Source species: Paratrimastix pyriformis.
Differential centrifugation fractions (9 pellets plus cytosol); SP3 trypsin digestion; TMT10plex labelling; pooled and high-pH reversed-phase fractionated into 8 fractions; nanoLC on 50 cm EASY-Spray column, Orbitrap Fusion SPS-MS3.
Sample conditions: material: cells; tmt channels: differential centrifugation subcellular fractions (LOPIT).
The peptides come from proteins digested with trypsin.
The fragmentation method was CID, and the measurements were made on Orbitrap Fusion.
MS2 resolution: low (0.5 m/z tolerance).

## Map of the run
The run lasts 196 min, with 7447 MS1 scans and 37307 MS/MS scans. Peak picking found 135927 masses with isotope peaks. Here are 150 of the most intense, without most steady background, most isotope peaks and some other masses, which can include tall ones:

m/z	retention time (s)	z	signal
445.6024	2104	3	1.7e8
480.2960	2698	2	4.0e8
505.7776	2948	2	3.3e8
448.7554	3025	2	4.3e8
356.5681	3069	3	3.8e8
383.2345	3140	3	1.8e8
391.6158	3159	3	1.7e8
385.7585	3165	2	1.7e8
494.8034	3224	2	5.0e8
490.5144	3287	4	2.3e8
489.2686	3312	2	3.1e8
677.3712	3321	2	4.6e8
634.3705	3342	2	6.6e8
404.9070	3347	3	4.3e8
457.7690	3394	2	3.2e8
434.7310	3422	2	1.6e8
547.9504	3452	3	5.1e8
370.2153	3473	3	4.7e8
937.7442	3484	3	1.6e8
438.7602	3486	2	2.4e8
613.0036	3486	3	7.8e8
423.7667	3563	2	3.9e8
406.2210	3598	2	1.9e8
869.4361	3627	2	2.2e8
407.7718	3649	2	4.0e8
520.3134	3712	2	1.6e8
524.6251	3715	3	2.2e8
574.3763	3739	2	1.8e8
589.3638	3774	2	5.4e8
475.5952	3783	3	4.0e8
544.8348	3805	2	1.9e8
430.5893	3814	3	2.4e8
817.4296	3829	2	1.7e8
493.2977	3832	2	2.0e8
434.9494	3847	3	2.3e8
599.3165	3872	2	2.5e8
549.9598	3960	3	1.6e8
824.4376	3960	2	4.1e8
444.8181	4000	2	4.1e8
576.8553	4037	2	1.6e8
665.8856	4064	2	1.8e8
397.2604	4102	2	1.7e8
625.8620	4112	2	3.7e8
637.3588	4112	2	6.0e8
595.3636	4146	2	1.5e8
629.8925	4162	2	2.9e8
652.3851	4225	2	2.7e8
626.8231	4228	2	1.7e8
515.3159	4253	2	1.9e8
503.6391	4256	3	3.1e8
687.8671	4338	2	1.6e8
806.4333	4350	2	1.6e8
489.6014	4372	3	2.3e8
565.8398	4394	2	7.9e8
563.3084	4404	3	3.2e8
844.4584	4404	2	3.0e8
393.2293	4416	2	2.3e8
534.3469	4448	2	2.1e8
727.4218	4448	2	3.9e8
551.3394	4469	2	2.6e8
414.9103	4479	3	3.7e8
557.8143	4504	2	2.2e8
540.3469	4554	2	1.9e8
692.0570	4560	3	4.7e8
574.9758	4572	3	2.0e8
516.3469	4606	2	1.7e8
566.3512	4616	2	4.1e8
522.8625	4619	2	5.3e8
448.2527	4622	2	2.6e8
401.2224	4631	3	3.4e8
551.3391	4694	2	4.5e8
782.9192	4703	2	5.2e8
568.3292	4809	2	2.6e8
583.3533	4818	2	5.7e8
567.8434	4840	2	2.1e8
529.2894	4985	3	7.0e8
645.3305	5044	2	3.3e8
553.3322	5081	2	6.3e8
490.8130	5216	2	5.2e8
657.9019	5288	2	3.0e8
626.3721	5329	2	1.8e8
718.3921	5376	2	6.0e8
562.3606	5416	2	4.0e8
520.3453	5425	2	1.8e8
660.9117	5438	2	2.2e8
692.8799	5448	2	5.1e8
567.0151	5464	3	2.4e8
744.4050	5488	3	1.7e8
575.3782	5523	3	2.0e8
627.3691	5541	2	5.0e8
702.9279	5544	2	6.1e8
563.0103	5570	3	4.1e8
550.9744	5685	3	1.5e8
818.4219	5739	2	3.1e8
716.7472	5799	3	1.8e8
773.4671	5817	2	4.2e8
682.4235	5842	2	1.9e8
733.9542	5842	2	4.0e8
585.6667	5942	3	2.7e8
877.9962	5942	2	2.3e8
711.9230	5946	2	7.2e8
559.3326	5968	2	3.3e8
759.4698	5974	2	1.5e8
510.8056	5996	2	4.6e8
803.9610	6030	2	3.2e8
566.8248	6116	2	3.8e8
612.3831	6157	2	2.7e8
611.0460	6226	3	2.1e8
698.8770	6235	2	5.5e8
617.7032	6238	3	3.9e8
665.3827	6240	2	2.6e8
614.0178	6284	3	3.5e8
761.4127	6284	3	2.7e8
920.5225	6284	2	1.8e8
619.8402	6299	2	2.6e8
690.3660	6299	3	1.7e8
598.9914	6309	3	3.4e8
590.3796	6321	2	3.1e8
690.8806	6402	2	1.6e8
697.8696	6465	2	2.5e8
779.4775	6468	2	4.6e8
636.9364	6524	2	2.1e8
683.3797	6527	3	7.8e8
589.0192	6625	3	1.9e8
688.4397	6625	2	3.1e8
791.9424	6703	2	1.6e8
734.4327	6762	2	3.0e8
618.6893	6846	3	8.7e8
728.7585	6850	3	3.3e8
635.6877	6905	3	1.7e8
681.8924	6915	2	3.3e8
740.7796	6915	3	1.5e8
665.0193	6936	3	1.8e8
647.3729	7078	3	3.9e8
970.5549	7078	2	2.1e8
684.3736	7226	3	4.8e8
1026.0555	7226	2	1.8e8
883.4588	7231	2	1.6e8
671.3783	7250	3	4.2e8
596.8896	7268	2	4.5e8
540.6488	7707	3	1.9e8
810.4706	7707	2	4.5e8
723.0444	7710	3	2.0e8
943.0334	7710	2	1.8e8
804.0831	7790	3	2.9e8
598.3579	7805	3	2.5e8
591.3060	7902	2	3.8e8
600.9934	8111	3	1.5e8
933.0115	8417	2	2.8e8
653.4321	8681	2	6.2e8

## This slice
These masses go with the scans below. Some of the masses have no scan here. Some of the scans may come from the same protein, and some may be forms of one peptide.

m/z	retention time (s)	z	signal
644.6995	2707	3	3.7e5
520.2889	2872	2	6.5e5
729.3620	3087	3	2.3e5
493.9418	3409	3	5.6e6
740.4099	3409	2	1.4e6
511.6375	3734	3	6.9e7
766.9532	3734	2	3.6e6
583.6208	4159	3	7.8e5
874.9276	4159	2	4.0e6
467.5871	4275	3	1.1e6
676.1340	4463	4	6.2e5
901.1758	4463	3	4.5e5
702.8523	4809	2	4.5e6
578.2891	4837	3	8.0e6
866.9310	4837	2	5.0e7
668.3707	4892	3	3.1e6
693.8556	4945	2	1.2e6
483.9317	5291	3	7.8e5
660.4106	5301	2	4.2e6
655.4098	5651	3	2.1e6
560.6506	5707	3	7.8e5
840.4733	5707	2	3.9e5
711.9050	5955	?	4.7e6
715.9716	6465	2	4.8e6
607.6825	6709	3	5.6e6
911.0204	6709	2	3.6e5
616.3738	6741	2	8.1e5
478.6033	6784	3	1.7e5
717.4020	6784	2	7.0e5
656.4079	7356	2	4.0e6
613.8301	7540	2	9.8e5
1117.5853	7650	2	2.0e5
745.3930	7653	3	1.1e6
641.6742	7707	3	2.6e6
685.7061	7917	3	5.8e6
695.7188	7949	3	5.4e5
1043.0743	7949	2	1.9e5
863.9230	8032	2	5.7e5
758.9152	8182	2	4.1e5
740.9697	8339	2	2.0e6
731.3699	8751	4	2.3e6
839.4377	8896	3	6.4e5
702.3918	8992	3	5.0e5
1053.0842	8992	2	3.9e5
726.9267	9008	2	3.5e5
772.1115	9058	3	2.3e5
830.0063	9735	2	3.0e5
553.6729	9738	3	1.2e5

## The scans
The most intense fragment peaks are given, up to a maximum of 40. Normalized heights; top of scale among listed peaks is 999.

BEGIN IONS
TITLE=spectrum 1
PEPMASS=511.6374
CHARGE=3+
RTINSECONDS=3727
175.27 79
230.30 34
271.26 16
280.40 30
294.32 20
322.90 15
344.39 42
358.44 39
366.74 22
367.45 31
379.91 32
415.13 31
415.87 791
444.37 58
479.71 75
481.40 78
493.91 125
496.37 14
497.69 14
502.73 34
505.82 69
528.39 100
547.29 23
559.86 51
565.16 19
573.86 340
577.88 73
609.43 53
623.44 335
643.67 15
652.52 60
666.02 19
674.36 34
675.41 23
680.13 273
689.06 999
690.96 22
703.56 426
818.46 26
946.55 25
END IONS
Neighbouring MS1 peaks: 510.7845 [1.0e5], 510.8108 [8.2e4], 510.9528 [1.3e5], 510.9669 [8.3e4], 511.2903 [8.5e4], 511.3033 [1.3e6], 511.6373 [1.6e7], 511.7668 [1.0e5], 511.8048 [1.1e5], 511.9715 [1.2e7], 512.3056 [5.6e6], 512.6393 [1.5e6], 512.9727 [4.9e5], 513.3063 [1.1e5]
Peak annotations:
| m/z | ion |
|---|---|
| 175.27 | y1 |
| 358.44 | b3^2 |
| 415.87 | b4^2 |
| 444.37 | b5^2 |
| 493.91 | b6^2 |
| 505.82 | precursor-H2O^3 |
| 547.29 | y4 |
| 573.86 | b7^2 |
| 623.44 | b8^2 |
| 680.13 | b9^2 |
| 703.56 | y6 |
| 818.46 | y7 |
| 946.55 | y9 |
Call: (tmt)-K(tmt)GADGVC(cam)VLR
ID confidence: confident, 99%

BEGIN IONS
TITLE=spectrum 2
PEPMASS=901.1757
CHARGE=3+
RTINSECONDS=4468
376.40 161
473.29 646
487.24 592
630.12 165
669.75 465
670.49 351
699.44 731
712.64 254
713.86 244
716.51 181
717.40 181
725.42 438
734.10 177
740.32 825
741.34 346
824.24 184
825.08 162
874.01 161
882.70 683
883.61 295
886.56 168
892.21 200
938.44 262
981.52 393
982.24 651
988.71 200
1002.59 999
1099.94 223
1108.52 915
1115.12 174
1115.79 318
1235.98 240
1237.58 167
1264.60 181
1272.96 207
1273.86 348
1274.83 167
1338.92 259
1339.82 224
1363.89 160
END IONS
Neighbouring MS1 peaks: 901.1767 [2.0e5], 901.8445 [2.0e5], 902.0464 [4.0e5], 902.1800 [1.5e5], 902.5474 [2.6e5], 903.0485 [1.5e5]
Peak annotations:
| m/z | ion |
|---|---|
| 376.40 | y1 |
| 473.29 | y2 |
| 487.24 | b2 |
| 699.44 | y4 |
| 734.10 | y9^2 |
| 740.32 | b5 |
| 741.34 | b5 M+1 |
| 882.70 | y12^2 |
| 938.44 | b7 |
| 981.52 | y14^2 |
| 1108.52 | y17^2 |
| 1115.12 | b17^2 |
| 1338.92 | y8 |
| 1339.82 | y8 M+1 |
Call: (tmt)-QEPGVPTPAEQPANK(tmt)PEPK(tmt)
ID confidence: fairly confident, 90%

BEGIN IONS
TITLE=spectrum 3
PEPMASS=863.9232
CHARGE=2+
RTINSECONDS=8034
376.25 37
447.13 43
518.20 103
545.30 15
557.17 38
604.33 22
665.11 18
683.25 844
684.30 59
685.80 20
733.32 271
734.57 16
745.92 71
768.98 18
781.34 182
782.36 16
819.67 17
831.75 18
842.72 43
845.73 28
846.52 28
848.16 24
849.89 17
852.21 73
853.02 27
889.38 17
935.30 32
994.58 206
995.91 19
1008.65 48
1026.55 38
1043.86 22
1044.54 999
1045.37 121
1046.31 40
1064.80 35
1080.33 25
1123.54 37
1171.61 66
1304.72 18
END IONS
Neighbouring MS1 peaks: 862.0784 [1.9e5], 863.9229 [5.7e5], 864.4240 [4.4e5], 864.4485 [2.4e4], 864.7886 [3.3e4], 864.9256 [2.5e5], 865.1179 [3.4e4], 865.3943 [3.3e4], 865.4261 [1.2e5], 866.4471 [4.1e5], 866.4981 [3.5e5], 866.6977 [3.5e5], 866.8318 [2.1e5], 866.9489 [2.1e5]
Peak annotations:
| m/z | ion |
|---|---|
| 604.33 | b4 |
| 683.25 | y6 |
| 684.30 | y6 M+1 |
| 733.32 | b5 |
| 994.58 | y9 |
| 1026.55 | b8-H2O |
| 1044.54 | b8 |
| 1045.37 | b8 M+1 |
| 1304.72 | b10 |
Call: (tmt)-DASTEPTIPYDAAF
ID confidence: fairly confident, 90%

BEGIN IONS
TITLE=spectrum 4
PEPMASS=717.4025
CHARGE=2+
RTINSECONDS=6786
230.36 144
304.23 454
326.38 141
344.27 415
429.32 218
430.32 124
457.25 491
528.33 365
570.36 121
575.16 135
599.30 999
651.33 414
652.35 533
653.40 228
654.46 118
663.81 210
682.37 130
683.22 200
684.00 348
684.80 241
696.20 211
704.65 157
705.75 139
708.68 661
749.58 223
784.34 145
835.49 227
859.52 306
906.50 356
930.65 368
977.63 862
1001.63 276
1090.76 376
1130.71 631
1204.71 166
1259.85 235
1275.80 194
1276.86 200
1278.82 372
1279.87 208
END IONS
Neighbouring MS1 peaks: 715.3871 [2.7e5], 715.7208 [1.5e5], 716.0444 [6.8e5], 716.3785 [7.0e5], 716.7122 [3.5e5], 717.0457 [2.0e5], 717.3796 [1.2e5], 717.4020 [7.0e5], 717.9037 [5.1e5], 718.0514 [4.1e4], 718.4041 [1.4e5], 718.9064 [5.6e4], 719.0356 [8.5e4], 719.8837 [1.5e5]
Peak annotations:
| m/z | ion |
|---|---|
| 304.23 | y2 |
| 344.27 | b1 |
| 429.32 | a2 |
| 457.25 | b2 |
| 528.33 | b3 |
| 599.30 | b4 |
| 708.68 | precursor-H2O^2 |
| 835.49 | y7 |
| 859.52 | b6 |
| 906.50 | y8 |
| 930.65 | b7 |
| 977.63 | y9 |
| 1001.63 | b8 |
| 1090.76 | y10 |
| 1130.71 | b9 |
| 1259.85 | b10 |
Call: (tmt)-NIAAIFAAEER
ID confidence: confident, 99%

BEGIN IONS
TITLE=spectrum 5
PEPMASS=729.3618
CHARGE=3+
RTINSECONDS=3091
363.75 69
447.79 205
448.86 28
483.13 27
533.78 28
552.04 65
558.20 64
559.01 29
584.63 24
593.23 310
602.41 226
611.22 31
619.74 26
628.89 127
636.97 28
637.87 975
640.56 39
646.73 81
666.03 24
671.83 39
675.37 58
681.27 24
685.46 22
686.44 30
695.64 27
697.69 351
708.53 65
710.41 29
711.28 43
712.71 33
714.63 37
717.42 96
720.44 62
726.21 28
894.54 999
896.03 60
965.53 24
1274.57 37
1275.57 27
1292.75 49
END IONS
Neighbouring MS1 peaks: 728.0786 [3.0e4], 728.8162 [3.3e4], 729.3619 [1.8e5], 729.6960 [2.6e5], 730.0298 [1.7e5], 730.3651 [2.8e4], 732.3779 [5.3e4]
Peak annotations:
| m/z | ion |
|---|---|
| 363.75 | y7^2 |
| 447.79 | y9^2 |
| 533.78 | y11^2 |
| 558.20 | y5 |
| 559.01 | y5 M+1 |
| 584.63 | y12^2 |
| 602.41 | b13-H2O^2 |
| 637.87 | b14-H2O^2 |
| 646.73 | b14^2 |
| 675.37 | b7 |
| 686.44 | b15-H2O^2 |
| 695.64 | b15^2 |
| 708.53 | y7-H2O |
| 894.54 | y9 |
| 965.53 | y10 |
| 1274.57 | b14-H2O |
| 1275.57 | b14-H2O M+1 |
| 1292.75 | b14 |
Call: TASNEATATATTTAPAPAPTQGR
ID confidence: fairly confident, 90%

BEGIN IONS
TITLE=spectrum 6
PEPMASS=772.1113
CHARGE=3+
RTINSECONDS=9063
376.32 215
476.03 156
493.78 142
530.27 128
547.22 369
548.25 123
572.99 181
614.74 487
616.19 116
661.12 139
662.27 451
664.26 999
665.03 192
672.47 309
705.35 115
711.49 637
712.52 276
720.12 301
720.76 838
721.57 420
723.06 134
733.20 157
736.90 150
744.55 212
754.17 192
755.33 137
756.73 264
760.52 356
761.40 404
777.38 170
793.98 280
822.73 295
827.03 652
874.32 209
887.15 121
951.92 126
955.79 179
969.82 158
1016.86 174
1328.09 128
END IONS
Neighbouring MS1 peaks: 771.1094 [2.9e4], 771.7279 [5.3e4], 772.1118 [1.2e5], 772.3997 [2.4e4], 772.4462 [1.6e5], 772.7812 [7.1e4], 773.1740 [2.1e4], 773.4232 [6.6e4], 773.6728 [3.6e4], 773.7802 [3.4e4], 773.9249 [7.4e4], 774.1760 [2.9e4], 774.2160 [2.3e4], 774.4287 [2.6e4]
Peak annotations:
| m/z | ion |
|---|---|
| 376.32 | y1 |
| 530.27 | y3-NH3 |
| 547.22 | y3 |
| 548.25 | y3 M+1 |
| 614.74 | b10^2 |
| 662.27 | y4 |
| 664.26 | b11^2 |
| 720.76 | b12^2 |
| 761.40 | y5 |
| 827.03 | b14^2 |
| 874.32 | y6 |
Call: (tmt)-AGAAPFQNLEVLLVDGNK(tmt)
ID confidence: confident, 99%

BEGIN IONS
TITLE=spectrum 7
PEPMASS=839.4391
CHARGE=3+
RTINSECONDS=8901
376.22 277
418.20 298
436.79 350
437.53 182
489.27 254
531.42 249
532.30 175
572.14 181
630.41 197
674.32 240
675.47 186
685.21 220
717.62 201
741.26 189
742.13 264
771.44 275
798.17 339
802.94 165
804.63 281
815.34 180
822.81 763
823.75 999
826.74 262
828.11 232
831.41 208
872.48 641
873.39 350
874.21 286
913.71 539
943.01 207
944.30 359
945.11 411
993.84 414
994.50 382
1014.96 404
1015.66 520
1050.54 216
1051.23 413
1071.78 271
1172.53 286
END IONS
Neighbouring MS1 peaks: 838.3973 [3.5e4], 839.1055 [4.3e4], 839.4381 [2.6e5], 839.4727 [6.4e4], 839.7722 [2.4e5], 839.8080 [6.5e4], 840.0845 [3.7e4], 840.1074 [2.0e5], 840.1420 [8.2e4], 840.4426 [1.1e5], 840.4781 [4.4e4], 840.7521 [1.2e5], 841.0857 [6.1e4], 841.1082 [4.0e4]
Peak annotations:
| m/z | ion |
|---|---|
| 418.20 | y3 |
| 531.42 | y4 |
| 630.41 | y5 |
| 771.44 | b6 |
| 822.81 | y14^2 |
| 872.48 | b7 |
| 944.30 | b16^2 |
| 993.84 | b17^2 |
| 1050.54 | b18^2 |
Call: (tmt)-ASIAQATPDPFDDTNIVIGWR
ID confidence: fairly confident, 90%

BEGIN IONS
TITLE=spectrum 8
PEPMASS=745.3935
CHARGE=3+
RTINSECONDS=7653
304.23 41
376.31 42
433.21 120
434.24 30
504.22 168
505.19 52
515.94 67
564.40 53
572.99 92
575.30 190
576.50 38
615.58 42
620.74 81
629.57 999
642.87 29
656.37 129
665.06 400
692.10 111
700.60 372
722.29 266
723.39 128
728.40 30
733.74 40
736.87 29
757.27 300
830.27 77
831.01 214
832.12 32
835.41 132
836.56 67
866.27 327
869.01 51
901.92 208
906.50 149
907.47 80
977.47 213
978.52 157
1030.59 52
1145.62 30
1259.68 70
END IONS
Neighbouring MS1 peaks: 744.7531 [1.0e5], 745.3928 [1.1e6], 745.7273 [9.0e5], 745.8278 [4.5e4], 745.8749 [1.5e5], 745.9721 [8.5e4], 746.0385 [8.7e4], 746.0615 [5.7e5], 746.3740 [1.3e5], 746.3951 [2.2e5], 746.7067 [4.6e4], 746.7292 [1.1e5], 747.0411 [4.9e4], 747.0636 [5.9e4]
Compared with scan 4, this peptide measures about 800.37 Da heavier. Recurring here: scan 4's y2, y7, y8 and y9.
Peak annotations:
| m/z | ion |
|---|---|
| 304.23 | y2 |
| 433.21 | y3 |
| 434.24 | y3 M+1 |
| 504.22 | y4 |
| 505.19 | y4 M+1 |
| 572.99 | b9^2 |
| 575.30 | y5 |
| 576.50 | y5 M+1 |
| 629.57 | b10^2 |
| 665.06 | b11^2 |
| 700.60 | b12^2 |
| 722.29 | y6 |
| 723.39 | y6 M+1 |
| 757.27 | b13^2 |
| 835.41 | y7 |
| 836.56 | y7 M+1 |
| 866.27 | b15^2 |
| 901.92 | b16^2 |
| 906.50 | y8 |
| 907.47 | y8 M+1 |
| 977.47 | y9 |
| 978.52 | y9 M+1 |
Call: (tmt)-TLSQQDGANIAAIFAAEER
ID confidence: confident, 99%

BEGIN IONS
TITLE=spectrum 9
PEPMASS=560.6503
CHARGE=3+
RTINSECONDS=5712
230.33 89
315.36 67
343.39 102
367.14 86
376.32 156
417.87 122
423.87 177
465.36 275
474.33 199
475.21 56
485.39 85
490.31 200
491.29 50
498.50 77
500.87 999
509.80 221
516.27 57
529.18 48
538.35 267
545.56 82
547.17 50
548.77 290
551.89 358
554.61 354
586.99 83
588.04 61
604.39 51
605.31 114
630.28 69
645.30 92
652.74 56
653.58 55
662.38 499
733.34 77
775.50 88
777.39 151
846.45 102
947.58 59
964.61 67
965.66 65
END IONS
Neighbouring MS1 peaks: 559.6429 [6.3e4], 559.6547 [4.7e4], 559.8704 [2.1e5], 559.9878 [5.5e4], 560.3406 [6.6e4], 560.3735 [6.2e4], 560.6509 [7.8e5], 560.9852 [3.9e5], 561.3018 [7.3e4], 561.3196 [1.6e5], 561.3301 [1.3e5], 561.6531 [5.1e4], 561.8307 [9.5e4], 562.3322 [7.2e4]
Peak annotations:
| m/z | ion |
|---|---|
| 367.14 | y5^2 |
| 376.32 | y1 |
| 417.87 | y6^2 |
| 423.87 | b6^2 |
| 465.36 | b7-H2O^2 |
| 474.33 | b7^2 |
| 490.31 | y2 |
| 491.29 | y2 M+1 |
| 500.87 | b8-H2O^2 |
| 509.80 | b8^2 |
| 538.35 | b9^2 |
| 554.61 | precursor-H2O^3 |
| 586.99 | b10-H2O^2 |
| 605.31 | y3 |
| 645.30 | y4-NH3 |
| 652.74 | b11^2 |
| 662.38 | y4 |
| 733.34 | y5 |
| 775.50 | b5 |
| 846.45 | b6 |
| 947.58 | b7 |
Call: (tmt)-VVAEFATAGDNK(tmt)
ID confidence: confident, 99%

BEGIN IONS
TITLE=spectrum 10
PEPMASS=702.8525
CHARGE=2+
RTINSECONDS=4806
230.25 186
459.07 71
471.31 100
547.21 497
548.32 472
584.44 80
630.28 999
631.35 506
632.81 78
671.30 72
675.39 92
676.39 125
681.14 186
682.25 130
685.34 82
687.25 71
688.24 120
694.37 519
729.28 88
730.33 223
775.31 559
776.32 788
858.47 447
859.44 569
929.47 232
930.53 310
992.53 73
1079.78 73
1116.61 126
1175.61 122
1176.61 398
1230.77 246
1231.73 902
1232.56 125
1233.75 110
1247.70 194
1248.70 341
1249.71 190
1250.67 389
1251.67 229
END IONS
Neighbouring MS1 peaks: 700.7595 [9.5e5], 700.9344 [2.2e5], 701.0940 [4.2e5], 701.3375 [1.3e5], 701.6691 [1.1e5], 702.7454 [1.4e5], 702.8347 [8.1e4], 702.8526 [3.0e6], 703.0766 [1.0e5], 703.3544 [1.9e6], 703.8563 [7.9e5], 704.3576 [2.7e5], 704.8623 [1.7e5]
Peak annotations:
| m/z | ion |
|---|---|
| 459.07 | y3-NH3 |
| 547.21 | y4 |
| 630.28 | b4 |
| 631.35 | b4 M+1 |
| 676.39 | y5 |
| 729.28 | b5 |
| 775.31 | y6 |
| 858.47 | b6 |
| 929.47 | b7 |
Call: (tmt)-PSTDVEAWDR
ID confidence: confident, 99%

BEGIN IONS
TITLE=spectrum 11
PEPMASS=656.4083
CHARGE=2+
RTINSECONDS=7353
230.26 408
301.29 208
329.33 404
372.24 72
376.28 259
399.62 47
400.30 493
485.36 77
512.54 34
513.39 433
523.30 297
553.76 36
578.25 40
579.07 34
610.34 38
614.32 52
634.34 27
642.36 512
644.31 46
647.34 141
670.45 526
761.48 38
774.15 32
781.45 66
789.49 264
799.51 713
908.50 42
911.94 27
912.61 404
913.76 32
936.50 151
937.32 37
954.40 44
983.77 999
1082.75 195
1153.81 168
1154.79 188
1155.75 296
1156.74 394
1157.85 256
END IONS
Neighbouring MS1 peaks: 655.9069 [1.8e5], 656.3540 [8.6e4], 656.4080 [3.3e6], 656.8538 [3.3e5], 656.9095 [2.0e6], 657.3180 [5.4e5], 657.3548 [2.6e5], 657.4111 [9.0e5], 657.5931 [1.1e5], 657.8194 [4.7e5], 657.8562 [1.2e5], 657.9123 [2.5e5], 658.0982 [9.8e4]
Peak annotations:
| m/z | ion |
|---|---|
| 301.29 | a1 |
| 329.33 | b1 |
| 372.24 | a2 |
| 376.28 | y1 |
| 400.30 | b2 |
| 485.36 | a3 |
| 513.39 | b3 |
| 523.30 | y2 |
| 642.36 | b4 |
| 647.34 | precursor-H2O^2 |
| 670.45 | y3 |
| 761.48 | a5 |
| 781.45 | y4-H2O |
| 789.49 | b5 |
| 799.51 | y4 |
| 908.50 | a6 |
| 912.61 | y5 |
| 913.76 | y5 M+1 |
| 936.50 | b6 |
| 937.32 | b6 M+1 |
| 983.77 | y6 |
Call: (tmt)-VAIEFFK(tmt)
ID confidence: confident, 99%

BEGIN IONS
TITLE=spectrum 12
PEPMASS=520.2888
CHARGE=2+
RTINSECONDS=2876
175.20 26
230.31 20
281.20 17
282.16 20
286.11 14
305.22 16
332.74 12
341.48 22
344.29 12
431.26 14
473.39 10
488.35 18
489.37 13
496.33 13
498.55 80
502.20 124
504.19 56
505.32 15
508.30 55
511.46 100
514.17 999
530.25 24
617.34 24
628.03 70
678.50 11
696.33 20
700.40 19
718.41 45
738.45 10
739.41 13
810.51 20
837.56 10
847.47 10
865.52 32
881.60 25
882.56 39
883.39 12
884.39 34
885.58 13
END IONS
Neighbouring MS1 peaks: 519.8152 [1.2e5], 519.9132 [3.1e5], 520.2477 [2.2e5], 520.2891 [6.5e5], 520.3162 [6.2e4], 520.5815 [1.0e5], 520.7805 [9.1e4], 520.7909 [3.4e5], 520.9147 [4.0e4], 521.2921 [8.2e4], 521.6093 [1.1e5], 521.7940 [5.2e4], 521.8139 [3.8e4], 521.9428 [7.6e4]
Peak annotations:
| m/z | ion |
|---|---|
| 175.20 | y1 |
| 502.20 | a3 |
| 511.46 | precursor-H2O^2 |
| 530.25 | b3 |
| 617.34 | b4 |
| 718.41 | b5 |
| 865.52 | b6 |
Call: (tmt)-NSVSTFR
ID confidence: fairly confident, 90%

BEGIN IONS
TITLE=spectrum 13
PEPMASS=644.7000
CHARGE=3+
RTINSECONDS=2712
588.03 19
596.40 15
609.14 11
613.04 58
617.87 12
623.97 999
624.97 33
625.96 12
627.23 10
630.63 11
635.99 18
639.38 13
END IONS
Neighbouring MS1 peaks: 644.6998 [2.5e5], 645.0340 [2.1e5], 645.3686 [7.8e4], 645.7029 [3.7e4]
Peak annotations: none
Call: no peptide assigned

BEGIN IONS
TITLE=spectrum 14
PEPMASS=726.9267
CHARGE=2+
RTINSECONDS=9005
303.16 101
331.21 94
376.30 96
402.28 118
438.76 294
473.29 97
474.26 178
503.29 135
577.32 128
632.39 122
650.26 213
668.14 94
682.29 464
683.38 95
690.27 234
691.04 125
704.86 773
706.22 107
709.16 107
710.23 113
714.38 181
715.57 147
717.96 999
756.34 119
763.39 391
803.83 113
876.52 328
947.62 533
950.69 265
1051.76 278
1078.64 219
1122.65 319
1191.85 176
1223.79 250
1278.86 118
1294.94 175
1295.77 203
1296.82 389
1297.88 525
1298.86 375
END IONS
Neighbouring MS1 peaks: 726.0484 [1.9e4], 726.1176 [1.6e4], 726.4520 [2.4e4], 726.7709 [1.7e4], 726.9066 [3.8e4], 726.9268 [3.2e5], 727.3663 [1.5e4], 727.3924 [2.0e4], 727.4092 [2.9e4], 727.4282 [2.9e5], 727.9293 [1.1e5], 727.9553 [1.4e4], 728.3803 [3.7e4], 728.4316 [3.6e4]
Peak annotations:
| m/z | ion |
|---|---|
| 303.16 | a1 |
| 331.21 | b1 |
| 402.28 | b2 |
| 503.29 | b3 |
| 577.32 | y5 |
| 632.39 | b4-H2O |
| 650.26 | b4 |
| 690.27 | y6 |
| 717.96 | precursor-H2O^2 |
| 763.39 | b5 |
| 876.52 | b6 |
| 947.62 | b7 |
| 950.69 | y8 |
| 1051.76 | y9 |
| 1078.64 | b8 |
| 1122.65 | y10 |
| 1191.85 | b9 |
| 1278.86 | b10 |
Call: (tmt)-TATFILAMLSR
ID confidence: confident, 99%

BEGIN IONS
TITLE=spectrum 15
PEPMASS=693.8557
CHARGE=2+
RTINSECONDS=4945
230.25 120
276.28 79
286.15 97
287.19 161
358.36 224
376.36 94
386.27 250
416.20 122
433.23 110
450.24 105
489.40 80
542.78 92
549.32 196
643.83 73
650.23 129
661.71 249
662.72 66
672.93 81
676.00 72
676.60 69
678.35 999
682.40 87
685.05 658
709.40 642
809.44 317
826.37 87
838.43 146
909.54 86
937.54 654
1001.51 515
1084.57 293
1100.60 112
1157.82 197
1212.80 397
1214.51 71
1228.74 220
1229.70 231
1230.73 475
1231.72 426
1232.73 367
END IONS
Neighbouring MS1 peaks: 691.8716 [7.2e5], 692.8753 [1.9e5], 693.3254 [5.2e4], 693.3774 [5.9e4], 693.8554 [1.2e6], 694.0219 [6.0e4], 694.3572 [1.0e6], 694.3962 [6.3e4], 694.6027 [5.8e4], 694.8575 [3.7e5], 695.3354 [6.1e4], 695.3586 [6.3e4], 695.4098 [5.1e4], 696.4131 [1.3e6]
Peak annotations:
| m/z | ion |
|---|---|
| 286.15 | y2-NH3 |
| 287.19 | b1 |
| 358.36 | a2 |
| 386.27 | b2 |
| 433.23 | y3-NH3 |
| 450.24 | y3 |
| 549.32 | b3 |
| 678.35 | b4 |
| 685.05 | precursor-H2O^2 |
| 709.40 | y5 |
| 809.44 | b5 |
| 838.43 | y6 |
| 909.54 | a6 |
| 937.54 | b6 |
| 1001.51 | y7 |
| 1084.57 | b7 |
| 1100.60 | y8 |
| 1212.80 | b8 |
Call: (tmt)-GVYEMQFQR
ID confidence: confident, 99%

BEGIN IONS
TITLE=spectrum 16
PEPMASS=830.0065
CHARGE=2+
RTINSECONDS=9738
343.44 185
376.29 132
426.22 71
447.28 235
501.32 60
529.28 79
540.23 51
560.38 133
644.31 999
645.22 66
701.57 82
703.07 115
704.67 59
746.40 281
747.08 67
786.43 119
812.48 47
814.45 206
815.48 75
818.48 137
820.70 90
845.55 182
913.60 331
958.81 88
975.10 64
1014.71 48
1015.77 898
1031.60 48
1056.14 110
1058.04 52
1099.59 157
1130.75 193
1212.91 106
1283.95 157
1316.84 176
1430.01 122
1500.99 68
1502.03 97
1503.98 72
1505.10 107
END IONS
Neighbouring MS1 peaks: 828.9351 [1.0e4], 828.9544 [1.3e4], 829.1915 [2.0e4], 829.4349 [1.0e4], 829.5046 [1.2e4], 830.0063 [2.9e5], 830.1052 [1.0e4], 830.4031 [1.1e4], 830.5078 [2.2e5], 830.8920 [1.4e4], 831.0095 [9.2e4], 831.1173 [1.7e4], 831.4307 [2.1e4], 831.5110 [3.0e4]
Peak annotations:
| m/z | ion |
|---|---|
| 343.44 | b1 |
| 376.29 | y1 |
| 447.28 | y2 |
| 501.32 | a2 |
| 529.28 | b2 |
| 560.38 | y3 |
| 644.31 | b3 |
| 645.22 | b3 M+1 |
| 701.57 | b4 |
| 746.40 | y4 |
| 786.43 | a5 |
| 814.45 | b5 |
| 815.48 | b5 M+1 |
| 845.55 | y5 |
| 913.60 | b6 |
| 958.81 | y6 |
| 1015.77 | y7 |
| 1099.59 | b7 |
| 1130.75 | y8 |
| 1212.91 | b8 |
| 1283.95 | b9 |
| 1316.84 | y9 |
Call: (tmt)-LWDGLVWLAK(tmt)
ID confidence: confident, 99%

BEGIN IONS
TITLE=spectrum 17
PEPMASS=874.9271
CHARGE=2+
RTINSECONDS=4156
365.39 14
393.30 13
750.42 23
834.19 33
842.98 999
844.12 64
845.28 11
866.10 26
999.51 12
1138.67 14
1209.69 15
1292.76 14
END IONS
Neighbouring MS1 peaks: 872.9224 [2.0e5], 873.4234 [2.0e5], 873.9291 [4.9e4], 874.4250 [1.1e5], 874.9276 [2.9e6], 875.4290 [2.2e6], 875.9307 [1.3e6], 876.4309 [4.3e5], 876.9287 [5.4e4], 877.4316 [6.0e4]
Peak annotations:
| m/z | ion |
|---|---|
| 393.30 | b1 |
| 750.42 | y7 |
| 866.10 | precursor-H2O^2 |
| 999.51 | b7 |
Call: (tmt)-YM(ox)ASTAENGALYGR
ID confidence: fairly confident, 90%

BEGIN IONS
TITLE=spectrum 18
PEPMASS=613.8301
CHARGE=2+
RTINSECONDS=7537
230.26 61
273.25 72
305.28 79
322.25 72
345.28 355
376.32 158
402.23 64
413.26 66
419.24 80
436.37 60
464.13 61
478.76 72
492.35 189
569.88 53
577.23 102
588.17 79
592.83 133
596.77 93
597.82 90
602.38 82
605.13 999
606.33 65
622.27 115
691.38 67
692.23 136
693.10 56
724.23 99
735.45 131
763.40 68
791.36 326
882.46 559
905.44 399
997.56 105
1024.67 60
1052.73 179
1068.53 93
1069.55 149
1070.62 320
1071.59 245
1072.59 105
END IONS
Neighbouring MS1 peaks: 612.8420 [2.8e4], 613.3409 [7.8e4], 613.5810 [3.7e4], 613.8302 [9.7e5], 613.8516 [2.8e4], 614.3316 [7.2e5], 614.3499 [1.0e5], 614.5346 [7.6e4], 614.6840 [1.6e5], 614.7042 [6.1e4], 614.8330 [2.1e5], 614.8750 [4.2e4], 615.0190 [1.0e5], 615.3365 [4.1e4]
Peak annotations:
| m/z | ion |
|---|---|
| 305.28 | y2-NH3 |
| 322.25 | y2 |
| 345.28 | b1 |
| 419.24 | y3-NH3 |
| 436.37 | y3 |
| 464.13 | a2 |
| 492.35 | b2 |
| 577.23 | a3 |
| 605.13 | precursor-H2O^2 |
| 622.27 | y4 |
| 735.45 | y5 |
| 763.40 | a4 |
| 791.36 | b4 |
| 882.46 | y6 |
| 905.44 | b5 |
| 1024.67 | a6 |
| 1052.73 | b6 |
Call: (tmt)-DFLWNFR
ID confidence: confident, 99%

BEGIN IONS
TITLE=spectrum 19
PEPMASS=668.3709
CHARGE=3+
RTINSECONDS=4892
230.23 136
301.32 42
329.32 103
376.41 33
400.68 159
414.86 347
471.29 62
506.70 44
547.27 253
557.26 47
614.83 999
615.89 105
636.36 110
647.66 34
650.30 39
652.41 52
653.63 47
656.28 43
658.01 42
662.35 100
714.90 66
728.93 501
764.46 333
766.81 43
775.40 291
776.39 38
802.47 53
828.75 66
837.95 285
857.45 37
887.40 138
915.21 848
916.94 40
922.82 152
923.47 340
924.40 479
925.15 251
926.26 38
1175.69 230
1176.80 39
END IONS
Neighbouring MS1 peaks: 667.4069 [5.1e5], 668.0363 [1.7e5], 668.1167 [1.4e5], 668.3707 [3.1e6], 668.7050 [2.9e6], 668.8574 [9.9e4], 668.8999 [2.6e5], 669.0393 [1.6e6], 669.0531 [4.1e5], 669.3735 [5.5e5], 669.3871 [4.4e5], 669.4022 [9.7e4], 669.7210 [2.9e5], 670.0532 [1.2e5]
Peak annotations:
| m/z | ion |
|---|---|
| 301.32 | a1 |
| 329.32 | b1 |
| 414.86 | b4^2 |
| 471.29 | b3 |
| 547.27 | y4 |
| 557.26 | b7^2 |
| 614.83 | b8^2 |
| 662.35 | precursor-H2O^3 |
| 728.93 | b10^2 |
| 764.46 | b11^2 |
| 766.81 | y11^2 |
| 775.40 | y6 |
| 776.39 | y6 M+1 |
| 802.47 | y12^2 |
| 828.75 | b4 |
| 837.95 | y13^2 |
| 857.45 | b12^2 |
| 915.21 | b13^2 |
| 1175.69 | y10 |
| 1176.80 | y10 M+1 |
Call: (tmt)-VAAK(tmt)PSTDVEAWDR
ID confidence: confident, 99%

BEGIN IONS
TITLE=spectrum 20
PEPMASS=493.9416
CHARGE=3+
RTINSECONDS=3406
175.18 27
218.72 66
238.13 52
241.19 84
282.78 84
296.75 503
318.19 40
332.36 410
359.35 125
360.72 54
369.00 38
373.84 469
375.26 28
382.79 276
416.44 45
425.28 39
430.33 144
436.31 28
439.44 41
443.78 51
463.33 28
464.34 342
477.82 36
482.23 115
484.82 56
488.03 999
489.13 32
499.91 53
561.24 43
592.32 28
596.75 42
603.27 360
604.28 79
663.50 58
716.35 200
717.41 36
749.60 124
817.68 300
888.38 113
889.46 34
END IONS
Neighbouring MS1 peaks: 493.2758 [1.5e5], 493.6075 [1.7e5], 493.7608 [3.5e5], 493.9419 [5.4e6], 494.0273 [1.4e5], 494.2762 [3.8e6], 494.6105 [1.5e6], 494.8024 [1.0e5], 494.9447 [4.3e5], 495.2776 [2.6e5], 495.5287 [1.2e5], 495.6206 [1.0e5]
Peak annotations:
| m/z | ion |
|---|---|
| 175.18 | y1 |
| 296.75 | b3^2 |
| 332.36 | b4^2 |
| 359.35 | y3 |
| 373.84 | b5-H2O^2 |
| 382.79 | b5^2 |
| 430.33 | b6-H2O^2 |
| 439.44 | b6^2 |
| 464.34 | b2 |
| 561.24 | b8^2 |
| 592.32 | b3 |
| 596.75 | b9^2 |
| 603.27 | y5 |
| 604.28 | y5 M+1 |
| 663.50 | b4 |
| 716.35 | y6 |
| 717.41 | y6 M+1 |
| 817.68 | y7 |
| 888.38 | y8 |
| 889.46 | y8 M+1 |
Call: (tmt)-PHQATIDEALR
ID confidence: confident, 99%

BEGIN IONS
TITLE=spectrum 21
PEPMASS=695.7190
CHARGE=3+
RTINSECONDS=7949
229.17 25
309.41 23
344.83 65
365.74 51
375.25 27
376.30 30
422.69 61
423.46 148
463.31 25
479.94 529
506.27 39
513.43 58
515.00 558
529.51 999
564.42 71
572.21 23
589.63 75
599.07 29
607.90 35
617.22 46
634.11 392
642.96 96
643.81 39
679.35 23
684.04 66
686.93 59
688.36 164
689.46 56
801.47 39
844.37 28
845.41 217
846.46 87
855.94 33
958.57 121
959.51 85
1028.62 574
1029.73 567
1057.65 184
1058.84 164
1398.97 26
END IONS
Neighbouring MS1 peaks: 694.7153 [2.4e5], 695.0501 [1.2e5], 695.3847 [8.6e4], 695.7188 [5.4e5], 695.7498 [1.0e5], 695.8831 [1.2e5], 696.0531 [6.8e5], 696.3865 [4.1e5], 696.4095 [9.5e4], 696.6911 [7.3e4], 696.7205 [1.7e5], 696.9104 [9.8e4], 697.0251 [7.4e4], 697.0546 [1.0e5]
Peak annotations:
| m/z | ion |
|---|---|
| 375.25 | y3 |
| 422.69 | y7^2 |
| 423.46 | b5^2 |
| 479.94 | b6^2 |
| 515.00 | y9^2 |
| 529.51 | b7^2 |
| 564.42 | y10^2 |
| 617.22 | b3 |
| 844.37 | y7 |
| 845.41 | b5 |
| 846.46 | b5 M+1 |
| 958.57 | b6 |
| 959.51 | b6 M+1 |
| 1028.62 | y9 |
| 1057.65 | b7 |
Call: (tmt)-QC(cam)VIDIVPSPQMITVR
ID confidence: fairly confident, 90%

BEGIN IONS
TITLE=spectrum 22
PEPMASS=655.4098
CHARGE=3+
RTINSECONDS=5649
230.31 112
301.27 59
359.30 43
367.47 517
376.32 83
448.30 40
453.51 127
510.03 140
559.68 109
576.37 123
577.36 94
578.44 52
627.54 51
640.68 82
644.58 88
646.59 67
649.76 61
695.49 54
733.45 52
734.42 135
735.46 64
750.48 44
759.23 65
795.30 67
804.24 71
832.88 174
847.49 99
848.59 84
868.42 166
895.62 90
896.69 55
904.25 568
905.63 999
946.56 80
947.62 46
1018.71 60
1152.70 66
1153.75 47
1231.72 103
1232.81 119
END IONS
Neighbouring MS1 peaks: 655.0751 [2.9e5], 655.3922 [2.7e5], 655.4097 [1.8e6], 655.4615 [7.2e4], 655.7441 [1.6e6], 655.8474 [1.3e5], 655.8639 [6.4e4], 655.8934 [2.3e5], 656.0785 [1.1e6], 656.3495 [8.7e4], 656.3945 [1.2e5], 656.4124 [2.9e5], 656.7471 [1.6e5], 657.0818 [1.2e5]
Peak annotations:
| m/z | ion |
|---|---|
| 301.27 | b1 |
| 359.30 | y1-NH3 |
| 367.47 | y2^2 |
| 376.32 | y1 |
| 448.30 | b2 |
| 453.51 | y4^2 |
| 510.03 | y5^2 |
| 559.68 | y6^2 |
| 576.37 | b3 |
| 644.58 | y8^2 |
| 649.76 | precursor-H2O^3 |
| 733.45 | y2 |
| 734.42 | b5 |
| 735.46 | b5 M+1 |
| 759.23 | y10^2 |
| 832.88 | y11^2 |
| 847.49 | b6 |
| 848.59 | y3 |
| 905.63 | y4 |
| 946.56 | b7 |
| 947.62 | b7 M+1 |
| 1018.71 | y5 |
| 1231.72 | b10 |
Call: (tmt)-AFQTGIVIGDK(tmt)K(tmt)
ID confidence: confident, 99%

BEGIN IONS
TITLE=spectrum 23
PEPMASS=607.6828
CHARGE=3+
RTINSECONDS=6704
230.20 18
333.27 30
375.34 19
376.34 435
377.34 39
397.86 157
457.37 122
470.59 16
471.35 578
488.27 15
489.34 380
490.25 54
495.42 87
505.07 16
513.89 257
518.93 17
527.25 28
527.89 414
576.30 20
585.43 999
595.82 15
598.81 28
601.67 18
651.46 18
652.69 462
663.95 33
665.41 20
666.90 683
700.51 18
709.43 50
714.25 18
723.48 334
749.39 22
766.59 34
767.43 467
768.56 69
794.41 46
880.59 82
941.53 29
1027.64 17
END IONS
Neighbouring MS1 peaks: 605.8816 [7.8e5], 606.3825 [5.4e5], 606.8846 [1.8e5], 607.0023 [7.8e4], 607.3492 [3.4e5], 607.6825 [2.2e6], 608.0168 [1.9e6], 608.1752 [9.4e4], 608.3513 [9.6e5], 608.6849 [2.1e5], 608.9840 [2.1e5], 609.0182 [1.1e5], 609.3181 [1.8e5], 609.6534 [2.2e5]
Peak annotations:
| m/z | ion |
|---|---|
| 333.27 | b4^2 |
| 376.34 | y1 |
| 377.34 | y1 M+1 |
| 397.86 | b5^2 |
| 471.35 | b6^2 or y2-H2O |
| 489.34 | y2 |
| 490.25 | y2 M+1 |
| 495.42 | b2 |
| 527.89 | b7^2 |
| 585.43 | b8^2 |
| 652.69 | y3 |
| 663.95 | y9^2 |
| 665.41 | b4 |
| 666.90 | b9^2 |
| 723.48 | b10^2 |
| 749.39 | y4-H2O |
| 767.43 | y4 |
| 768.56 | y4 M+1 |
| 794.41 | b5 |
| 880.59 | y5 |
| 941.53 | b6 |
| 1027.64 | y6 |
Call: (tmt)-QHLGEFIDYLK(tmt)
ID confidence: confident, 99%

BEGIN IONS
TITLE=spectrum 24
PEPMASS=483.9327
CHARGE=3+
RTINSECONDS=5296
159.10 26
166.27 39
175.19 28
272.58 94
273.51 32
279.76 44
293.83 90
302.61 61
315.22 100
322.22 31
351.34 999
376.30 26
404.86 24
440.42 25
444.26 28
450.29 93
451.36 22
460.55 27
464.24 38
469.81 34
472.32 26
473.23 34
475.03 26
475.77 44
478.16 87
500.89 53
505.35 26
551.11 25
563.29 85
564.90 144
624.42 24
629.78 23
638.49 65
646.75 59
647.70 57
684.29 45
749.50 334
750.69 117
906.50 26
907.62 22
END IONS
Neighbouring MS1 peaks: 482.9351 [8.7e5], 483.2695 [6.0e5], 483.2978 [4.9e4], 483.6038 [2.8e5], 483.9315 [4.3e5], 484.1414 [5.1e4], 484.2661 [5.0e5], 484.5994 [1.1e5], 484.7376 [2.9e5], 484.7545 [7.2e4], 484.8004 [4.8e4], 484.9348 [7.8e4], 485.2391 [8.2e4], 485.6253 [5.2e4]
Peak annotations:
| m/z | ion |
|---|---|
| 159.10 | immonium W |
| 175.19 | y1 |
| 293.83 | b3^2 |
| 322.22 | y2 |
| 351.34 | b4^2 |
| 444.26 | b5^2 |
| 450.29 | y3 |
| 451.36 | y3 M+1 |
| 478.16 | precursor-H2O^3 |
| 500.89 | b6^2 |
| 563.29 | y4 |
| 564.90 | b7^2 |
| 638.49 | b8^2 |
| 749.50 | y5 |
| 750.69 | y5 M+1 |
Call: (tmt)-RAEDWLQFR
ID confidence: confident, 99%

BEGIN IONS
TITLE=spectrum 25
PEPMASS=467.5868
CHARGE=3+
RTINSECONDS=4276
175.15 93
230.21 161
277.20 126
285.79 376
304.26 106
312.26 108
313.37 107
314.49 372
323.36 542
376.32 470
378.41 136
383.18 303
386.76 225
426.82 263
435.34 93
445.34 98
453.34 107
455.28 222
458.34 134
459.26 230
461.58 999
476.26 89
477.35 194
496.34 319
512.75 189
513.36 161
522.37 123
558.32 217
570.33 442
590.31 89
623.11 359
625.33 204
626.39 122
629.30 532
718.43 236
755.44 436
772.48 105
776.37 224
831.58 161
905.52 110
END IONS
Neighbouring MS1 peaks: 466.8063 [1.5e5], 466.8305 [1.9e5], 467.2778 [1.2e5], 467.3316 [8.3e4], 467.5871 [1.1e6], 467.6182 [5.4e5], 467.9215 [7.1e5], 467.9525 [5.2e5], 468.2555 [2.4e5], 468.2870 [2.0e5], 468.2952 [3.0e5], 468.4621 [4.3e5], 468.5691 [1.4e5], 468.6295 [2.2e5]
Peak annotations:
| m/z | ion |
|---|---|
| 175.15 | y1 |
| 304.26 | y5-H2O^2 |
| 312.26 | y2 |
| 383.18 | y3 |
| 386.76 | y6^2 |
| 453.34 | b6^2 |
| 459.26 | b2 |
| 461.58 | precursor-H2O^3 |
| 496.34 | y4 |
| 558.32 | b3 |
| 625.33 | y5 |
| 629.30 | b4 |
| 772.48 | y6 |
| 776.37 | b5 |
| 905.52 | b6 |
Call: (tmt)-NDVAFELAHR
ID confidence: confident, 99%

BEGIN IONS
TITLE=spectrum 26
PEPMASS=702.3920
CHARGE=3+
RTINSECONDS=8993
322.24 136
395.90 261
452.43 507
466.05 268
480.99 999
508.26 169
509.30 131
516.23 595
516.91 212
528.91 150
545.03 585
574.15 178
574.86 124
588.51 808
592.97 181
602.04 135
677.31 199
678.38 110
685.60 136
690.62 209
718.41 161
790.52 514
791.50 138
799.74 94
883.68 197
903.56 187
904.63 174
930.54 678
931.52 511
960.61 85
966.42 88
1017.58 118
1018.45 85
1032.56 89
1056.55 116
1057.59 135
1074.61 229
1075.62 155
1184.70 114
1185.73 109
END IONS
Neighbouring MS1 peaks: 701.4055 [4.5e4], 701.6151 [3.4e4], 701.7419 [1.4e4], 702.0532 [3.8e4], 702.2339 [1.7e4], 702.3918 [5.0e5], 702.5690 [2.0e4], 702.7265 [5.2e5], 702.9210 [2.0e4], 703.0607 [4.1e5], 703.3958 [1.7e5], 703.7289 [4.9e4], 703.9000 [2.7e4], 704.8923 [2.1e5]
Peak annotations:
| m/z | ion |
|---|---|
| 322.24 | y2 |
| 395.90 | b6^2 |
| 452.43 | b7^2 |
| 466.05 | y8^2 |
| 480.99 | b8^2 |
| 508.26 | y4 |
| 516.23 | b9^2 |
| 528.91 | y10-H2O^2 |
| 545.03 | b10^2 |
| 588.51 | b11^2 |
| 592.97 | y12-H2O^2 |
| 602.04 | y12^2 |
| 677.31 | b5 |
| 678.38 | b5 M+1 |
| 685.60 | b13-H2O^2 |
| 718.41 | y6 |
| 790.52 | b6 |
| 791.50 | b6 M+1 |
| 799.74 | b15^2 |
| 883.68 | b17-H2O^2 |
| 903.56 | b7 |
| 930.54 | y8 |
| 931.52 | y8 M+1 |
| 960.61 | b8 |
| 966.42 | b18^2 |
| 1017.58 | y9 |
| 1018.45 | y9 M+1 |
| 1056.55 | y10-H2O |
| 1074.61 | y10 |
| 1075.62 | y10 M+1 |
Call: (tmt)-GGGLYLLGAGSPDPISVFR
ID confidence: confident, 99%

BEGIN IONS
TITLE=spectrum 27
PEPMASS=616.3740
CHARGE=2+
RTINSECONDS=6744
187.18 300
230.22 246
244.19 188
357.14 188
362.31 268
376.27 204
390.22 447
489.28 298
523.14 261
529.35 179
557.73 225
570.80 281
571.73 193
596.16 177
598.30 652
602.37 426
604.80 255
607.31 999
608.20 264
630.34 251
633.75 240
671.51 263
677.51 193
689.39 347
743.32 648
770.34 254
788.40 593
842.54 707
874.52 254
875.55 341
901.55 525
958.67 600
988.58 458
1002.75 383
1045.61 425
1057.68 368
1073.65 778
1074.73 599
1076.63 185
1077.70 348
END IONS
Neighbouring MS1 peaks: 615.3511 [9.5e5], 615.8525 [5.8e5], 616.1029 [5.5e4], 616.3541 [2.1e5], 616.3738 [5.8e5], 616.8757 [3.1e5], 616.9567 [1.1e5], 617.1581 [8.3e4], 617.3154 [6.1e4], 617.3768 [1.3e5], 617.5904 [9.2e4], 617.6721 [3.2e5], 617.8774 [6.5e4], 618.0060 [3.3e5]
Peak annotations:
| m/z | ion |
|---|---|
| 362.31 | a1 |
| 390.22 | b1 |
| 489.28 | b2 |
| 602.37 | b3 |
| 607.31 | precursor-H2O^2 |
| 630.34 | y6 |
| 689.39 | b4 |
| 743.32 | y7 |
| 788.40 | b5 |
| 842.54 | y8 |
| 901.55 | b6 |
| 958.67 | b7 |
| 1057.68 | b8 |
Call: (tmt)-C(cam)VLSVLGVR
ID confidence: confident, 99%

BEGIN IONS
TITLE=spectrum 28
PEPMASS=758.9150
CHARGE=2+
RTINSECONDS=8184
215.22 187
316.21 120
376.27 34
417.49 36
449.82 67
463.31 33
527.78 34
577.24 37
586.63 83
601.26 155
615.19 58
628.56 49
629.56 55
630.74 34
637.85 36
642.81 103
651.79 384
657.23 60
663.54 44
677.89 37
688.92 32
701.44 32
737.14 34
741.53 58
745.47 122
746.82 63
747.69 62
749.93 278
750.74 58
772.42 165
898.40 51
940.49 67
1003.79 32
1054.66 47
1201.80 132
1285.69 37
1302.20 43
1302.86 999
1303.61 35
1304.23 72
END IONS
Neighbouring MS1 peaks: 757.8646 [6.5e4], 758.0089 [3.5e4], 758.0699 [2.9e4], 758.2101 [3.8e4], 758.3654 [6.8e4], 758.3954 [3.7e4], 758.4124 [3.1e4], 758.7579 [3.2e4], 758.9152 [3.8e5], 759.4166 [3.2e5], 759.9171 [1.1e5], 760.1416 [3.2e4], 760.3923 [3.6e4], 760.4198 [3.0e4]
Peak annotations:
| m/z | ion |
|---|---|
| 215.22 | y2 |
| 316.21 | y3 |
| 463.31 | y4 |
| 577.24 | y5 |
| 586.63 | b4 |
| 629.56 | a5 |
| 745.47 | y7 |
| 749.93 | precursor-H2O^2 |
| 772.42 | b6 |
| 940.49 | b8 |
| 1054.66 | b9 |
| 1201.80 | b10 |
| 1285.69 | b11-NH3 |
| 1302.86 | b11 |
Call: (tmt)-SLGVADPANFTPV
ID confidence: confident, 99%

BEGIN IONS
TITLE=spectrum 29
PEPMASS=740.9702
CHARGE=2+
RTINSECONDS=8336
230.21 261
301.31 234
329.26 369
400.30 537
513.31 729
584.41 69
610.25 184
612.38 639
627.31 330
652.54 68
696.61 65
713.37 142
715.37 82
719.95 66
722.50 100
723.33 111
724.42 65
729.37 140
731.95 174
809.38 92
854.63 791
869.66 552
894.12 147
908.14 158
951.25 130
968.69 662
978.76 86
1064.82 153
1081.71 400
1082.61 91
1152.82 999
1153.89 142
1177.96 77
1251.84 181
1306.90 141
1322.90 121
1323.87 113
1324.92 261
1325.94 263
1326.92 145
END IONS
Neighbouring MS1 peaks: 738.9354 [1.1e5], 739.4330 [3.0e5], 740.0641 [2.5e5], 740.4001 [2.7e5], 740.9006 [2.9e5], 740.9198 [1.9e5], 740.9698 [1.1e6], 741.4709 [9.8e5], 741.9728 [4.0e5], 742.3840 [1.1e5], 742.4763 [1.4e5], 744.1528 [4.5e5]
Peak annotations:
| m/z | ion |
|---|---|
| 301.31 | a1 |
| 329.26 | b1 |
| 400.30 | b2 |
| 513.31 | b3 |
| 584.41 | a4 |
| 612.38 | b4 |
| 627.31 | y5 |
| 722.50 | y6-H2O |
| 723.33 | b5-H2O or y6-NH3 |
| 731.95 | precursor-H2O^2 |
| 854.63 | b6 |
| 869.66 | y7 |
| 968.69 | y8 |
| 1064.82 | b8 |
| 1081.71 | y9 |
| 1082.61 | y9 M+1 |
| 1152.82 | y10 |
| 1153.89 | y10 M+1 |
| 1177.96 | b9 |
| 1306.90 | b10 |
Call: (tmt)-VALVEIPLIER
ID confidence: confident, 99%

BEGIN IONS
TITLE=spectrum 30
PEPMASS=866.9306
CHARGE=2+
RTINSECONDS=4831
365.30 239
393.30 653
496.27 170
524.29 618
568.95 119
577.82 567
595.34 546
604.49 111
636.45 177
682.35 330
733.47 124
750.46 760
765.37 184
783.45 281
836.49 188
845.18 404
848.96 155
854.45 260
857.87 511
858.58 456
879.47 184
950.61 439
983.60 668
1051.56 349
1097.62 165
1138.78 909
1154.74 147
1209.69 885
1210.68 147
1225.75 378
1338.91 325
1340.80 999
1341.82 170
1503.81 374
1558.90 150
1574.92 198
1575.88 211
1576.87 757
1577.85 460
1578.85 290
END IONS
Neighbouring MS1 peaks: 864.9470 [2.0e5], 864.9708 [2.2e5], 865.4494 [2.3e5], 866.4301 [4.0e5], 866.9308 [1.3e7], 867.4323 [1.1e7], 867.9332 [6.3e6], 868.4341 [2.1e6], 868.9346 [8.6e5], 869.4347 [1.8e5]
Relative to scan 17, the neutral mass is about 15.99 Da lighter. The peaks in common include that scan's b1 and y7. Shifted by that mass: scan 17's b7 to 983.60.
Peak annotations:
| m/z | ion |
|---|---|
| 365.30 | a1 |
| 393.30 | b1 |
| 496.27 | a2 |
| 524.29 | b2 |
| 595.34 | b3 |
| 636.45 | y6 |
| 682.35 | b4 |
| 733.47 | y7-NH3 |
| 750.46 | y7 |
| 765.37 | b5-H2O |
| 783.45 | b5 |
| 836.49 | b6-H2O |
| 854.45 | b6 |
| 857.87 | precursor-H2O^2 |
| 879.47 | y8 |
| 950.61 | y9 |
| 983.60 | b7 |
| 1051.56 | y10 |
| 1097.62 | b8 |
| 1138.78 | y11 |
| 1154.74 | b9 |
| 1209.69 | y12 |
| 1210.68 | y12 M+1 |
| 1225.75 | b10 |
| 1340.80 | y13 |
| 1341.82 | y13 M+1 |
| 1558.90 | b13 |
Call: (tmt)-YMASTAENGALYGR
ID confidence: confident, 99%

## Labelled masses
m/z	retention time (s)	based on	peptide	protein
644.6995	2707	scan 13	unknown	-
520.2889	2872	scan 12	(tmt)-NSVSTFR	Cilia- and flagella-associated protein 44 (A0ABQ8UVC0)
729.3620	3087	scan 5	TASNEATATATTTAPAPAPTQGR	Uncharacterized protein (A0ABQ8U5T1)
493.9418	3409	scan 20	(tmt)-PHQATIDEALR	Uncharacterized protein (A0ABQ8U5T1)
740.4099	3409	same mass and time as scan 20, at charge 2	(tmt)-PHQATIDEALR	Uncharacterized protein (A0ABQ8U5T1)
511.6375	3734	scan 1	(tmt)-K(tmt)GADGVC(cam)VLR	Profilin (A0ABQ8UHU8)
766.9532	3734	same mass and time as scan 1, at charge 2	(tmt)-K(tmt)GADGVC(cam)VLR	Profilin (A0ABQ8UHU8)
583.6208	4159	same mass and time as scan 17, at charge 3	(tmt)-YM(ox)ASTAENGALYGR	Profilin (A0ABQ8UHU8)
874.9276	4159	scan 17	(tmt)-YM(ox)ASTAENGALYGR	Profilin (A0ABQ8UHU8)
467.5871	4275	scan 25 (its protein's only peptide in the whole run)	(tmt)-NDVAFELAHR	Glycosyl hydrolase (A0ABQ8U760) (rests on one peptide)
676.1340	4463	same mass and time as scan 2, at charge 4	(tmt)-QEPGVPTPAEQPANK(tmt)PEPK(tmt)	Uncharacterized protein (A0ABQ8U5T1)
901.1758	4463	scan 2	(tmt)-QEPGVPTPAEQPANK(tmt)PEPK(tmt)	Uncharacterized protein (A0ABQ8U5T1)
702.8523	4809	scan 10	(tmt)-PSTDVEAWDR	Uncharacterized protein (A0ABQ8U5T1)
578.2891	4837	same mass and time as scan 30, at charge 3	(tmt)-YMASTAENGALYGR	Profilin (A0ABQ8UHU8)
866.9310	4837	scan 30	(tmt)-YMASTAENGALYGR	Profilin (A0ABQ8UHU8)
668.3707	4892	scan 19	(tmt)-VAAK(tmt)PSTDVEAWDR	Uncharacterized protein (A0ABQ8U5T1)
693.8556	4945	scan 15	(tmt)-GVYEMQFQR	RNA helicase (A0ABQ8UBL3)
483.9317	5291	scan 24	(tmt)-RAEDWLQFR	Cilia- and flagella-associated protein 44 (A0ABQ8UVC0)
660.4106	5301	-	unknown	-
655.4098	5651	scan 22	(tmt)-AFQTGIVIGDK(tmt)K(tmt)	Profilin (A0ABQ8UHU8)
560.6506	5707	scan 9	(tmt)-VVAEFATAGDNK(tmt)	Cilia- and flagella-associated protein 44 (A0ABQ8UVC0)
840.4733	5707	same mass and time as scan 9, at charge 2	(tmt)-VVAEFATAGDNK(tmt)	Cilia- and flagella-associated protein 44 (A0ABQ8UVC0)
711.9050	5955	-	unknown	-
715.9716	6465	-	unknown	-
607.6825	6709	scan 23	(tmt)-QHLGEFIDYLK(tmt)	Profilin (A0ABQ8UHU8)
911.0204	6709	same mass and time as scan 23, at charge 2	(tmt)-QHLGEFIDYLK(tmt)	Profilin (A0ABQ8UHU8)
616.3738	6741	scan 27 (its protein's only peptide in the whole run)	(tmt)-C(cam)VLSVLGVR	Mannosyltransferase (A0ABQ8UPK8) (rests on one peptide)
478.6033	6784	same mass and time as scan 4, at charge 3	(tmt)-NIAAIFAAEER	Profilin (A0ABQ8UHU8)
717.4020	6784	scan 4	(tmt)-NIAAIFAAEER	Profilin (A0ABQ8UHU8)
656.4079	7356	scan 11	(tmt)-VAIEFFK(tmt)	RNA helicase (A0ABQ8UBL3)
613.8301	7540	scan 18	(tmt)-DFLWNFR	Cilia- and flagella-associated protein 44 (A0ABQ8UVC0)
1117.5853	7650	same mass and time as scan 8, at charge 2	(tmt)-TLSQQDGANIAAIFAAEER	Profilin (A0ABQ8UHU8)
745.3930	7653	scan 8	(tmt)-TLSQQDGANIAAIFAAEER	Profilin (A0ABQ8UHU8)
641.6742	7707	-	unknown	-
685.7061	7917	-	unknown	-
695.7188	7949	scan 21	(tmt)-QC(cam)VIDIVPSPQMITVR	RNA helicase (A0ABQ8UBL3)
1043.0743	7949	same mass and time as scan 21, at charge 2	(tmt)-QC(cam)VIDIVPSPQMITVR	RNA helicase (A0ABQ8UBL3)
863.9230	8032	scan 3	(tmt)-DASTEPTIPYDAAF	Uncharacterized protein (A0ABQ8U5T1)
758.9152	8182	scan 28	(tmt)-SLGVADPANFTPV	Uncharacterized protein (A0ABQ8U5T1)
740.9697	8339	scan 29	(tmt)-VALVEIPLIER	Cilia- and flagella-associated protein 44 (A0ABQ8UVC0)
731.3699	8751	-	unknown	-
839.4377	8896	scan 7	(tmt)-ASIAQATPDPFDDTNIVIGWR	Uncharacterized protein (A0ABQ8U0H6)
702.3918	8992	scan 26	(tmt)-GGGLYLLGAGSPDPISVFR	Cilia- and flagella-associated protein 44 (A0ABQ8UVC0)
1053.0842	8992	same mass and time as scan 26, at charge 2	(tmt)-GGGLYLLGAGSPDPISVFR	Cilia- and flagella-associated protein 44 (A0ABQ8UVC0)
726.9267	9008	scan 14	(tmt)-TATFILAMLSR	RNA helicase (A0ABQ8UBL3)
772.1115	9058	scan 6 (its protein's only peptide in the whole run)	(tmt)-AGAAPFQNLEVLLVDGNK(tmt)	Uncharacterized protein (A0ABQ8UQQ2) (rests on one peptide)
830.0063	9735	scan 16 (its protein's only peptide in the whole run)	(tmt)-LWDGLVWLAK(tmt)	Membrane bound O-acyl transferase family protein (A0ABQ8UHG5) (rests on one peptide)
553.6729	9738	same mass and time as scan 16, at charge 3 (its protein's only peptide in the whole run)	(tmt)-LWDGLVWLAK(tmt)	Membrane bound O-acyl transferase family protein (A0ABQ8UHG5) (rests on one peptide)

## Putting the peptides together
- Scans 1, 4, 8, 17, 22, 23 and 30: 6 peptides of Profilin (PAPYR_7063, A0ABQ8UHU8). These scans cover residues 36-54, 74-109 and 132-142 of its 146 residues.
- Scans 2, 3, 5, 10, 19, 20 and 28: 7 peptides of Uncharacterized protein (PAPYR_11318, A0ABQ8U5T1). These scans cover residues 3-21, 31-53, 58-71, 169-192 and 323-336 of its 336 residues.
- Scans 9, 12, 18, 24, 26 and 29: 6 peptides of Cilia- and flagella-associated protein 44 (PAPYR_294, A0ABQ8UVC0). These scans cover residues 397-403, 479-489, 1687-1705, 2005-2011, 2058-2066 and 3013-3024 of its 3210 residues.
- Scans 11, 14, 15 and 21: 4 peptides of RNA helicase (PAPYR_8073, A0ABQ8UBL3). These scans cover residues 36-44, 75-85, 219-234 and 385-391 of its 824 residues.